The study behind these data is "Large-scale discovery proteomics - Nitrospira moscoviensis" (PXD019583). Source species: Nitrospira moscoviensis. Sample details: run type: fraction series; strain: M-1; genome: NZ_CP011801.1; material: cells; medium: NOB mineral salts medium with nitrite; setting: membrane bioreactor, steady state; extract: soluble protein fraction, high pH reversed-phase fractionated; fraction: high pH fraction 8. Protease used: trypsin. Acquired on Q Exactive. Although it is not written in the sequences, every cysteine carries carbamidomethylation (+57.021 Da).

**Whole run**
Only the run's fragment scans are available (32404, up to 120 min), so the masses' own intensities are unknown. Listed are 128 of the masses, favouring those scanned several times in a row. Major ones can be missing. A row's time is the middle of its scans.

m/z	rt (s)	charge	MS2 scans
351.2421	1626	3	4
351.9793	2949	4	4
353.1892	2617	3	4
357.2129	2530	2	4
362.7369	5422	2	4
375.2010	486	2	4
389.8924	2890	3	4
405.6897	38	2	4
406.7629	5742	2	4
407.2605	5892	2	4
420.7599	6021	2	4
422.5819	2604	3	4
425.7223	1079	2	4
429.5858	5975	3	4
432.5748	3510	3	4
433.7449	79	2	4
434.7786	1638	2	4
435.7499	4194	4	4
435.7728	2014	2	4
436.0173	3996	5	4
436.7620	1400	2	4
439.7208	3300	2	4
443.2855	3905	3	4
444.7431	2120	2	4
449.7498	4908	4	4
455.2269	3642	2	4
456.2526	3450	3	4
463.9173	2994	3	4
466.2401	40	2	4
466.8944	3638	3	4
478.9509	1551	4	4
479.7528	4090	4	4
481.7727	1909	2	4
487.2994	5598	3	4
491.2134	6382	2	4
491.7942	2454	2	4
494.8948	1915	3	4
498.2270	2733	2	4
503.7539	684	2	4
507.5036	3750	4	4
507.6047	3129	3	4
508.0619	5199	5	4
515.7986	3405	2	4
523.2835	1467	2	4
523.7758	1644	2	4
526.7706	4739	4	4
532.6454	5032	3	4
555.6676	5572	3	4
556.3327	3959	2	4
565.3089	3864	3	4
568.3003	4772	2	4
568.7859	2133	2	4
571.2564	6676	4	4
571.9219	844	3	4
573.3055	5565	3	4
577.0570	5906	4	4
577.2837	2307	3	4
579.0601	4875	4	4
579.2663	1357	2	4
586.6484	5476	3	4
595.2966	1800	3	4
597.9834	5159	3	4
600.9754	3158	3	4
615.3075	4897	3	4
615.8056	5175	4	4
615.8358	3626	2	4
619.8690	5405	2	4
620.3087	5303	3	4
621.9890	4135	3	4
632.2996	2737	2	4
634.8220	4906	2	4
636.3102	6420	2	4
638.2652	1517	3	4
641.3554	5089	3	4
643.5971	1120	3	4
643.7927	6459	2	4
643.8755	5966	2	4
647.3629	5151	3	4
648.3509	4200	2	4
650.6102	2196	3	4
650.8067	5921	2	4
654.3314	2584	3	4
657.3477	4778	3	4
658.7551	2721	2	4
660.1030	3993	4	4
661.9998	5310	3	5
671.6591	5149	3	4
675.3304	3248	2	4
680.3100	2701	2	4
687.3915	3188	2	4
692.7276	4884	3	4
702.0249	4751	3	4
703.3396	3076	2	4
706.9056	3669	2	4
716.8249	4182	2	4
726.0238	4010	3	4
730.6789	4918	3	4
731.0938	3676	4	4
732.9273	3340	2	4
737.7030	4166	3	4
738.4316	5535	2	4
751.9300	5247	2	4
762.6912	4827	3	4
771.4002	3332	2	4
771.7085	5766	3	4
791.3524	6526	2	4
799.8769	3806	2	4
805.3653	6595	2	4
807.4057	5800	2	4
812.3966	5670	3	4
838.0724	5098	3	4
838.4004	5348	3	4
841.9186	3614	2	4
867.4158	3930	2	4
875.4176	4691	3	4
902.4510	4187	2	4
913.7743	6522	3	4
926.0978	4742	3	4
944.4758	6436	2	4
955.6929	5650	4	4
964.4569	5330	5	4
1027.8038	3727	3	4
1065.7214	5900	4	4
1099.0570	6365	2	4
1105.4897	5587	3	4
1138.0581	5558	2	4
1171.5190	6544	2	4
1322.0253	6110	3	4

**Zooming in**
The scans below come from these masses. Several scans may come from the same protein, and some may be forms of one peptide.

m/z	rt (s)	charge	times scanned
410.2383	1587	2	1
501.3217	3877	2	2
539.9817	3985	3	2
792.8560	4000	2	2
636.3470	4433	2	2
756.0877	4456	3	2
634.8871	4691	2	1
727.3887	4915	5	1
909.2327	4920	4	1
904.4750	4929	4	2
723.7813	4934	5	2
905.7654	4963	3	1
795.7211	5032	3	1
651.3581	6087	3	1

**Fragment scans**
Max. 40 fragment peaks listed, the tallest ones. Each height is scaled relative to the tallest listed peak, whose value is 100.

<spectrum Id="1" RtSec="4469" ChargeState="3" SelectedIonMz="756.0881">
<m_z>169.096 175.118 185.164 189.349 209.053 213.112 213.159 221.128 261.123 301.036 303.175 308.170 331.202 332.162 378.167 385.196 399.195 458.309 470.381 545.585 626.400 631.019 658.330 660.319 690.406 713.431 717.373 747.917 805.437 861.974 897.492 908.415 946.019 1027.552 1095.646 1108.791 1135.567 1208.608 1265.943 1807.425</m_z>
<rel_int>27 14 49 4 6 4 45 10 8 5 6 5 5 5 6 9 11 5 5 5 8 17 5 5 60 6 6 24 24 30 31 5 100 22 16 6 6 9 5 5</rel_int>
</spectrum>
Assignments:
m/z 175.118: y1
m/z 458.309: y4
m/z 626.400: y6
m/z 713.431: y7
m/z 1095.646: y11
m/z 690.406: y13²⁺
m/z 747.917: y14²⁺
m/z 805.437: y15²⁺
m/z 861.974: y16²⁺
m/z 897.492: y17²⁺
m/z 946.019: y18²⁺
m/z 631.019: y18³⁺
m/z 1027.552: y19²⁺
m/z 213.159: b2
m/z 185.164: a2
m/z 169.096: internal PA
m/z 261.123: internal YP
Proposed peptides: {"VLYPALDDQRPATLSPAIIGR": "99%"}

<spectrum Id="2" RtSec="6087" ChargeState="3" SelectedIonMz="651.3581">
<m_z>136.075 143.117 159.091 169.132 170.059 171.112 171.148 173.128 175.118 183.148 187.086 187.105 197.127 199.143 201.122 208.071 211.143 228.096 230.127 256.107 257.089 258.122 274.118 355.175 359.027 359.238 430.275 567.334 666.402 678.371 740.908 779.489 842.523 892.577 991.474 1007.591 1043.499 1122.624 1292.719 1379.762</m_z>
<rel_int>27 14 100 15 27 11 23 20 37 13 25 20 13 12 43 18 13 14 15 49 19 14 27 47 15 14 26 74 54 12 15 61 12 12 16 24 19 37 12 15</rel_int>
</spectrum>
Assignments:
m/z 175.118: y1
m/z 359.238: y3
m/z 430.275: y4
m/z 567.334: y5
m/z 666.402: y6
m/z 779.489: y7
m/z 892.577: y8
m/z 1007.591: y9
m/z 1122.624: y10
m/z 1292.719: y12
m/z 1379.762: y13
m/z 740.908: y14²⁺
m/z 274.118: b2
m/z 256.107: b2-H2O
m/z 355.175: b3-H2O
m/z 143.117: internal GL-CO
m/z 171.112: internal GL
m/z 171.148: internal VV-CO
m/z 173.128: internal VT-CO
m/z 187.105: internal SV
m/z 199.143: internal VV
m/z 201.122: internal VT
m/z 159.091: imm(W)
Proposed peptides: {"WSVVTSGLDDILVHALAR": "99%"}

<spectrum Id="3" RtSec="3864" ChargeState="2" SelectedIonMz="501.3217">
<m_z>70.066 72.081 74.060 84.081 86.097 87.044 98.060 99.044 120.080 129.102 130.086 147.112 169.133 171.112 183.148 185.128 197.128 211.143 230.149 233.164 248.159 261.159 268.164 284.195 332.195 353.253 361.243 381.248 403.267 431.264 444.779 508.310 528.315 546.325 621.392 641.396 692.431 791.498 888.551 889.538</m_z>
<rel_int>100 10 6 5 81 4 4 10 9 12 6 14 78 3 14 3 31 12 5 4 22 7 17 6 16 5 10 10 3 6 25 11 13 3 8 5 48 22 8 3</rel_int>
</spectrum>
Assignments:
m/z 147.112: y1
m/z 248.159: y2
m/z 361.243: y3
m/z 508.310: y4
m/z 621.392: y5
m/z 692.431: y6
m/z 791.498: y7
m/z 888.551: y8
m/z 444.779: y8²⁺
m/z 211.143: b2
m/z 381.248: b4
m/z 641.396: b6
m/z 129.102: y1-H2O
m/z 130.086: y1-NH3
m/z 230.149: y2-H2O
m/z 183.148: a2
m/z 353.253: a4
m/z 169.133: internal PV-CO
m/z 171.112: internal VA
m/z 185.128: internal AL
m/z 197.128: internal PV
m/z 233.164: internal LF-CO
m/z 261.159: internal LF
m/z 268.164: internal PVA
m/z 284.195: internal VAL
m/z 332.195: internal ALF
m/z 431.264: internal VALF
m/z 528.315: internal PVALF
m/z 70.066: imm(P)
m/z 72.081: imm(V)
m/z 74.060: imm(T)
m/z 84.081: imm(K-NH3)
m/z 86.097: imm(L/I)
m/z 120.080: imm(F)
Proposed peptides: {"IPVALFITK": "99%"}

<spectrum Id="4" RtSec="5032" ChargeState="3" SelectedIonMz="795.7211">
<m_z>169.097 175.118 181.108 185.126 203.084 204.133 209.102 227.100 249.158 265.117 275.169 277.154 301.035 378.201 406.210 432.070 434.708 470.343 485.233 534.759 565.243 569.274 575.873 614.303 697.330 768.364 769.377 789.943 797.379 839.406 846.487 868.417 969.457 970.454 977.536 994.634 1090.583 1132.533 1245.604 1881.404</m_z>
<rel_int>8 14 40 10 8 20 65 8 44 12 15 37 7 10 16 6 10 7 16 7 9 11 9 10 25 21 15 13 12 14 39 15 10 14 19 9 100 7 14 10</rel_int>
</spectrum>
Assignments:
m/z 204.133: y2
m/z 275.169: y3
m/z 406.210: y4
m/z 569.274: y5
m/z 697.330: y7
m/z 768.364: y8
m/z 839.406: y9
m/z 970.454: y10
m/z 277.154: b2
m/z 378.201: b3
m/z 1245.604: b11
m/z 614.303: b11-H2O²⁺
m/z 249.158: a2
Proposed peptides: {"LYTPAVREDEAVAMAAGAYMAGK": "99%"}

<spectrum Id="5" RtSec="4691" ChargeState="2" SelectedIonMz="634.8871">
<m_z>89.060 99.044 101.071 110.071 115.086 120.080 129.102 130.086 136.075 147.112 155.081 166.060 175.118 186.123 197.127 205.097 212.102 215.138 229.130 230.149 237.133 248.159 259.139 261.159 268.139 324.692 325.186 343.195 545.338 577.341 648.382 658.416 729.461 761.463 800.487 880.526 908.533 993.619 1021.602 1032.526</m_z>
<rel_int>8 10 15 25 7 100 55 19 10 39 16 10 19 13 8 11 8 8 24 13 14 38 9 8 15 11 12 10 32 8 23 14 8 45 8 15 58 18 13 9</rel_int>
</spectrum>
Against scan 3, this peptide measures about 267.13 Da heavier. Recurring here: that scan's y1 and y2. Shifted by that mass: that scan's b4 to 648.382 (b6 here), b6 to 908.533 (b8 here).
Assignments:
m/z 147.112: y1
m/z 248.159: y2
m/z 268.139: b2
m/z 577.341: b5
m/z 648.382: b6
m/z 324.692: b6²⁺
m/z 761.463: b7
m/z 908.533: b8
m/z 1021.602: b9
m/z 129.102: y1-H2O
m/z 130.086: y1-NH3
m/z 230.149: y2-H2O
m/z 993.619: a9
m/z 197.127: internal PV
m/z 215.138: internal IT
m/z 261.159: internal LF
m/z 101.071: imm(Q)
m/z 120.080: imm(F)
Proposed peptides: {"[Gln->pyro-Glu]-QRIPVALFITK": "99%"}

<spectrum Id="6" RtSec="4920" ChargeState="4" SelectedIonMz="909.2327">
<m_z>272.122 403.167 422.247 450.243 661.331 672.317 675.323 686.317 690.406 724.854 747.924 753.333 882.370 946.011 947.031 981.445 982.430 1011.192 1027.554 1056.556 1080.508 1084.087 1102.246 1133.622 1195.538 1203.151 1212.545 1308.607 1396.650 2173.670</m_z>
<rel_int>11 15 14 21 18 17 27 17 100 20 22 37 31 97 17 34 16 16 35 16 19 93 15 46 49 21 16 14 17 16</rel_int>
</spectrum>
Assignments:
m/z 690.406: y13²⁺
m/z 747.924: y14²⁺
m/z 946.011: y18²⁺
m/z 1027.554: y19²⁺
m/z 1084.087: y20²⁺
m/z 1133.622: y21²⁺
m/z 450.243: b5
m/z 1308.607: b25-NH3²⁺
m/z 422.247: a5
Proposed peptides: {"AAAVHGVATM[Oxidation]MTAHVLYPALDDQRPATLSPAIIGR as its M+3 isotope": "30%", "AAAVHGVATMM[Oxidation]TAHVLYPALDDQRPATLSPAIIGR as its M+3 isotope": "30%"}
Too few site-determining ions to place the modification firmly.

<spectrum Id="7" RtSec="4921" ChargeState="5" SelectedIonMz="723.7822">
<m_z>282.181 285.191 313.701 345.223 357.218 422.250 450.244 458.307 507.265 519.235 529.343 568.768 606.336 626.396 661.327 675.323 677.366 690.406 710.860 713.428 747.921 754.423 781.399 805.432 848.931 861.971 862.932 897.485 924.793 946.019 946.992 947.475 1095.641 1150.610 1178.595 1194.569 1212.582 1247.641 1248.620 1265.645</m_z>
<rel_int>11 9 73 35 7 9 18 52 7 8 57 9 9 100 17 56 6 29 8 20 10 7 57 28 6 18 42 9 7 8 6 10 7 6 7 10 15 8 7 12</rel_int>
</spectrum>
Compared with scan 1, the neutral mass is about 1348.63 Da heavier. The peaks in common include scan 1's y7, y11, y13²⁺, y14²⁺, y15²⁺, y16²⁺, y17²⁺ and y18²⁺.
Assignments:
m/z 345.223: y3
m/z 458.307: y4
m/z 529.343: y5
m/z 626.396: y6
m/z 313.701: y6²⁺
m/z 713.428: y7
m/z 357.218: y7²⁺
m/z 1095.641: y11
m/z 690.406: y13²⁺
m/z 747.921: y14²⁺
m/z 805.432: y15²⁺
m/z 861.971: y16²⁺
m/z 897.485: y17²⁺
m/z 946.019: y18²⁺
m/z 450.244: b5
m/z 507.265: b6
m/z 606.336: b7
m/z 677.366: b8
m/z 1212.582: b13
m/z 675.323: b14²⁺
m/z 781.399: b16²⁺
m/z 862.932: b17²⁺
m/z 1194.569: b13-H2O
m/z 422.250: a5
m/z 282.181: internal PAL
Proposed peptides: {"AAAVHGVATMMTAHVLYPALDDQRPATLSPAIIGR": "99%"}

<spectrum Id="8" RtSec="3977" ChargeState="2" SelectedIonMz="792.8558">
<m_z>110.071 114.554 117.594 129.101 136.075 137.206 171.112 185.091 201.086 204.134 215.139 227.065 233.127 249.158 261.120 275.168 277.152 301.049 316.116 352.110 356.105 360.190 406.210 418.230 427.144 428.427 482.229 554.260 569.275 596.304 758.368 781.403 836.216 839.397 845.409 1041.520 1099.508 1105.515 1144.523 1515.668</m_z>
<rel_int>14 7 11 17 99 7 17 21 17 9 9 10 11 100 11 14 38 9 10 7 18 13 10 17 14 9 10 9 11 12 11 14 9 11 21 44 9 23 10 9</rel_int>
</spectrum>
Compared with scan 4, the neutral mass is about 800.44 Da lighter. Shared peaks include scan 4's y2, y3, y4, y5 and y9.
Assignments:
m/z 204.134: y2
m/z 275.168: y3
m/z 406.210: y4
m/z 569.275: y5
m/z 839.397: y9
m/z 129.101: y1-H2O
m/z 227.065: b2-H2O
m/z 356.105: b3-H2O
m/z 427.144: b4-H2O
m/z 136.075: imm(Y)
Proposed peptides: {"EDEAVAMAAGAYMAGK": "90%"}
Another precursor seems to contribute: YLTTPYSYLSM[Oxidation]TK, charge 2, m/z 792.38; its peaks: b2 277.152, y4 482.229, y6 758.368, y7 845.409, y9 1105.515

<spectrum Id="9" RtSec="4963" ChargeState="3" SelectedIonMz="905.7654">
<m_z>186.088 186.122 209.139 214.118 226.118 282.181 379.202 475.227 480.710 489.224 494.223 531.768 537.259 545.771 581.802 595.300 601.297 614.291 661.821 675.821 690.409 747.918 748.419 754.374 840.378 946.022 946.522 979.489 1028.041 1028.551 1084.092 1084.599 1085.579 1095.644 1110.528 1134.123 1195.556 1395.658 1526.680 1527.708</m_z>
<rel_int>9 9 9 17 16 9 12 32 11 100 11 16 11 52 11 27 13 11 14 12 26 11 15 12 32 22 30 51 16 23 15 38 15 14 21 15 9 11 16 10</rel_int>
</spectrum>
Assignments:
m/z 379.202: y3
m/z 494.223: y4
m/z 754.374: y6
m/z 979.489: y8
m/z 1110.528: y9
m/z 1395.658: y12
m/z 1526.680: y13
m/z 186.088: b2
m/z 614.291: b7
m/z 840.378: b9
m/z 489.224: b10²⁺
m/z 545.771: b11²⁺
m/z 595.300: b12²⁺
m/z 480.710: b10-NH3²⁺
m/z 537.259: b11-NH3²⁺
m/z 186.122: internal GK
m/z 226.118: internal PQ
m/z 601.297: internal PQFLD
Proposed peptides: {"GQGGKDAPEHLVMGEVMPQFLDTMK": "99%"}

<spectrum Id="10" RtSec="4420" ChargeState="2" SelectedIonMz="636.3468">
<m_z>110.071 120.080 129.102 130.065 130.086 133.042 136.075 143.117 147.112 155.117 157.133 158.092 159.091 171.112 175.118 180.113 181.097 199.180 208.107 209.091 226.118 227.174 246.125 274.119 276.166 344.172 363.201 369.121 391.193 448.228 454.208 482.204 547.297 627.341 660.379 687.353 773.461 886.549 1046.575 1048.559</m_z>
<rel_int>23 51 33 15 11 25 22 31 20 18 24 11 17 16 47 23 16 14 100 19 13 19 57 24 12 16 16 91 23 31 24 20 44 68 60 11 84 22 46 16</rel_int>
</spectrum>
Assignments:
m/z 175.118: y1
m/z 448.228: y3
m/z 547.297: y4
m/z 660.379: y5
m/z 773.461: y6
m/z 886.549: y7
m/z 1046.575: y8
m/z 226.118: b2
m/z 158.092: y1-NH3
m/z 344.172: y2-NH3
m/z 208.107: b2-H2O
m/z 209.091: b2-NH3
m/z 369.121: b3-NH3
m/z 482.204: b4-NH3
m/z 627.341: p-H2O²⁺
m/z 199.180: internal IL-CO
m/z 227.174: internal IL
m/z 246.125: internal CI-CO
m/z 274.119: internal CI
m/z 133.042: imm(C(cam))
m/z 159.091: imm(W)
Proposed peptides: {"QPCILIVSWR": "99%"}

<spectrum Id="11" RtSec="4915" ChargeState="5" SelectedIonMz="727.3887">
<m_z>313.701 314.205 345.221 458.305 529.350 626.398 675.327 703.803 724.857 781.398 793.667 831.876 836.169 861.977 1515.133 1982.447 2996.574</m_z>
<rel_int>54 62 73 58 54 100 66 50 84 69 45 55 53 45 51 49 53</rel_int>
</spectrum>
Assignments:
m/z 345.221: y3
m/z 458.305: y4
m/z 529.350: y5
m/z 626.398: y6
m/z 313.701: y6²⁺
m/z 861.977: y16²⁺
m/z 675.327: b14²⁺
m/z 724.857: b15²⁺
m/z 781.398: b16²⁺
m/z 314.205: y6²⁺+i
Proposed peptides: {"AAAVHGVATMMTAHVLYP[Oxidation]ALDDQRPATLSPAIIGR as its M+2 isotope": "45%", "AAAVHGVATM[Oxidation]MTAHVLYPALDDQRPATLSPAIIGR as its M+2 isotope": "5%", "AAAVHGVATMM[Oxidation]TAHVLYPALDDQRPATLSPAIIGR as its M+2 isotope": "5%"}
Too few site-determining ions to place the modification firmly.

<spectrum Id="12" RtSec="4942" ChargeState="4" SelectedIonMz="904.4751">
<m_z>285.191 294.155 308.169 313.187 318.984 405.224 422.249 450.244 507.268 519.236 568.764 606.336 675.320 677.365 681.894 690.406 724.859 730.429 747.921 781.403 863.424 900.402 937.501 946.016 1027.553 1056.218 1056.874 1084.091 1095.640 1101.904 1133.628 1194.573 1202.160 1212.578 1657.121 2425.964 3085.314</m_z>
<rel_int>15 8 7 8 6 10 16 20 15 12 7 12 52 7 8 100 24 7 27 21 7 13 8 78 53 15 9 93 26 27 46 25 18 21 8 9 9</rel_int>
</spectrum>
Same neutral mass as scan 7, at another charge and at about the same time. Recurring here: that scan's b8, b13, b14²⁺, b16²⁺, y11, y13²⁺, y14²⁺ and y18²⁺.
Assignments:
m/z 1095.640: y11
m/z 690.406: y13²⁺
m/z 747.921: y14²⁺
m/z 946.016: y18²⁺
m/z 1027.553: y19²⁺
m/z 1084.091: y20²⁺
m/z 1133.628: y21²⁺
m/z 1202.160: y22²⁺
m/z 313.187: b4
m/z 450.244: b5
m/z 507.268: b6
m/z 606.336: b7
m/z 677.365: b8
m/z 1212.578: b13
m/z 675.320: b14²⁺
m/z 724.859: b15²⁺
m/z 781.403: b16²⁺
m/z 681.894: y13-NH3²⁺
m/z 937.501: y18-NH3²⁺
m/z 1194.573: b13-H2O
m/z 285.191: a4
m/z 422.249: a5
m/z 294.155: internal VHG
m/z 308.169: internal AVH
Proposed peptides: {"AAAVHGVATMMTAHVLYPALDDQRPATLSPAIIGR": "90%"}

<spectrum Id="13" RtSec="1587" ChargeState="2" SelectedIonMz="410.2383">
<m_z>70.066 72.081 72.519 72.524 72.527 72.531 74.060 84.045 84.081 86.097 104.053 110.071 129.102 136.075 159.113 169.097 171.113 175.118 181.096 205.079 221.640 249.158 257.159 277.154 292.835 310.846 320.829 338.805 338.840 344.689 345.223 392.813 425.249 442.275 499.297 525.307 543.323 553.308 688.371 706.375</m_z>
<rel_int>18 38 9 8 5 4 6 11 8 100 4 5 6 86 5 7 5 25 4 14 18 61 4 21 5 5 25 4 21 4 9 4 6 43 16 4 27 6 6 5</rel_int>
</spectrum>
Assignments:
m/z 175.118: y1
m/z 345.223: y3
m/z 442.275: y4
m/z 221.640: y4²⁺
m/z 543.323: y5
m/z 277.154: b2
m/z 257.159: y2-NH3
m/z 425.249: y4-NH3
m/z 525.307: y5-H2O
m/z 688.371: y6-H2O
m/z 344.689: y6-H2O²⁺
m/z 249.158: a2
m/z 169.097: internal PA
m/z 171.113: internal AV
m/z 70.066: imm(P)
m/z 72.081: imm(V)
m/z 74.060: imm(T)
m/z 86.097: imm(L/I)
m/z 136.075: imm(Y)
Proposed peptides: {"LYTPAVR": "99%"}

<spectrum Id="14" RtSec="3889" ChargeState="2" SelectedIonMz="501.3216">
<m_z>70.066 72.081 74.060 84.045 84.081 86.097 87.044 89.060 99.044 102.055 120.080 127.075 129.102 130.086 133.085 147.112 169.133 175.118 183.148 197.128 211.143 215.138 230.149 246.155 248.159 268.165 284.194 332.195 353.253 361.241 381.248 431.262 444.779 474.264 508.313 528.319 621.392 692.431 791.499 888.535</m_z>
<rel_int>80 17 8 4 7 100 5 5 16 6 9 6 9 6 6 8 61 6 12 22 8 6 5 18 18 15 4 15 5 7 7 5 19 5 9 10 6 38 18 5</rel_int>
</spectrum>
Same precursor as scan 3 and at about the same time. The peaks in common include scan 3's y1, y2, y3, y4, y5, y6, y7 and y8²⁺.
Assignments:
m/z 147.112: y1
m/z 248.159: y2
m/z 361.241: y3
m/z 508.313: y4
m/z 621.392: y5
m/z 692.431: y6
m/z 791.499: y7
m/z 444.779: y8²⁺
m/z 211.143: b2
m/z 381.248: b4
m/z 129.102: y1-H2O
m/z 130.086: y1-NH3
m/z 230.149: y2-H2O
m/z 183.148: a2
m/z 353.253: a4
m/z 169.133: internal PV-CO
m/z 197.128: internal PV
m/z 215.138: internal IT
m/z 268.165: internal PVA
m/z 284.194: internal VAL
m/z 332.195: internal ALF
m/z 431.262: internal VALF
m/z 528.319: internal PVALF
m/z 70.066: imm(P)
m/z 72.081: imm(V)
m/z 74.060: imm(T)
m/z 84.081: imm(K-NH3)
m/z 86.097: imm(L/I)
m/z 120.080: imm(F)
Proposed peptides: {"IPVALFITK": "99%"}

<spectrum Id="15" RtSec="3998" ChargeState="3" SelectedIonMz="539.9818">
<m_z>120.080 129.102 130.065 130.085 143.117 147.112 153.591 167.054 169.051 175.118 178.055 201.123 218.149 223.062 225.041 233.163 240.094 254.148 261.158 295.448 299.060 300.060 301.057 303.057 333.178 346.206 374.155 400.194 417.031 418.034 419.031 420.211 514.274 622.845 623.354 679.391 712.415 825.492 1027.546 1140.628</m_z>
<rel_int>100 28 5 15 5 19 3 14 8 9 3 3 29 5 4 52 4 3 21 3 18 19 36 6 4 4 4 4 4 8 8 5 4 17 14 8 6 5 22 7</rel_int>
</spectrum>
Assignments:
m/z 147.112: y1
m/z 218.149: y2
m/z 333.178: y3
m/z 622.845: y11²⁺
m/z 679.391: y12²⁺
m/z 261.158: b2
m/z 129.102: y1-H2O
m/z 130.085: y1-NH3
m/z 201.123: y2-NH3
m/z 233.163: a2
m/z 514.274: internal PYRP
m/z 120.080: imm(F)
Proposed peptides: {"FLLPYRPVVISDAK": "90%"}

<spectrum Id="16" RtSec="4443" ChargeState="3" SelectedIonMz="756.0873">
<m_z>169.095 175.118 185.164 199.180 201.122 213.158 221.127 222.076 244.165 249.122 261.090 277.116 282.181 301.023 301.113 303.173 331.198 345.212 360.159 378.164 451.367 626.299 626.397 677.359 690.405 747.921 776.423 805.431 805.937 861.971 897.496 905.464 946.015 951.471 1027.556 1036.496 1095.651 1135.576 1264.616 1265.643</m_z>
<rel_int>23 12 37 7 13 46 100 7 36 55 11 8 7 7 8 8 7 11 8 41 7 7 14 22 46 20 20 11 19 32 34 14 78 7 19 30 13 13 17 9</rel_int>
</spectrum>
The same precursor as scan 1 and at about the same time. Recurring here: that scan's y11, y13²⁺, y14²⁺, y15²⁺, y16²⁺, y17²⁺, y18²⁺ and y19²⁺.
Assignments:
m/z 175.118: y1
m/z 626.397: y6
m/z 1095.651: y11
m/z 690.405: y13²⁺
m/z 747.921: y14²⁺
m/z 805.431: y15²⁺
m/z 861.971: y16²⁺
m/z 897.496: y17²⁺
m/z 946.015: y18²⁺
m/z 1027.556: y19²⁺
m/z 213.158: b2
m/z 185.164: a2
m/z 169.095: internal PA
m/z 201.122: internal LS
m/z 282.181: internal PAL
m/z 805.937: y15²⁺+i
Proposed peptides: {"VLYPALDDQRPATLSPAIIGR": "99%"}

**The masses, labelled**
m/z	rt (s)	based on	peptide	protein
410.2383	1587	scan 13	LYTPAVR	comD
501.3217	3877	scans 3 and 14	IPVALFITK	comD
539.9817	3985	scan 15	FLLPYRPVVISDAK	nagZ
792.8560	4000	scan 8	EDEAVAMAAGAYMAGK	comD
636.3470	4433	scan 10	QPCILIVSWR	comD
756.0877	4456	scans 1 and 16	VLYPALDDQRPATLSPAIIGR	nagZ
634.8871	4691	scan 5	[Gln->pyro-Glu]-QRIPVALFITK	comD
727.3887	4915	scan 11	AAAVHGVATMMTAHVLYP[Oxidation]ALDDQRPATLSPAIIGR as its M+2 isotope (only a guess)	nagZ, if the peptide is right
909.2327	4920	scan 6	AAAVHGVATM[Oxidation]MTAHVLYPALDDQRPATLSPAIIGR as its M+3 isotope (only a guess)	nagZ, if the peptide is right
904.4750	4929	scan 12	AAAVHGVATMMTAHVLYPALDDQRPATLSPAIIGR	nagZ
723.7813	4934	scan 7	AAAVHGVATMMTAHVLYPALDDQRPATLSPAIIGR	nagZ
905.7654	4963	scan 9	GQGGKDAPEHLVMGEVMPQFLDTMK	comD
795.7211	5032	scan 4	LYTPAVREDEAVAMAAGAYMAGK	comD
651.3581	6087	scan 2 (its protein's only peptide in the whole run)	WSVVTSGLDDILVHALAR	Photosynthesis system II assembly factor Ycf48/Hcf136-like domain-containing protein (A0A0K2GAL8) (rests on one peptide)

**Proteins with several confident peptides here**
- Scans 1, 7, 12, 15 and 16: 3 peptides of Beta-N-acetylglucosaminidase (nagZ, A0A0K2G6R4). These scans cover residues 206-240 and 327-340 of its 367 residues. Scans 6 and 11 may belong here too.
- Scans 3, 4, 5, 8, 9, 10, 13 and 14: 7 peptides of Sulfopyruvate decarboxylase, alpha subunit (comD, A0A0K2G8W0). These scans cover residues 39-61, 88-122 and 147-157 of its 165 residues.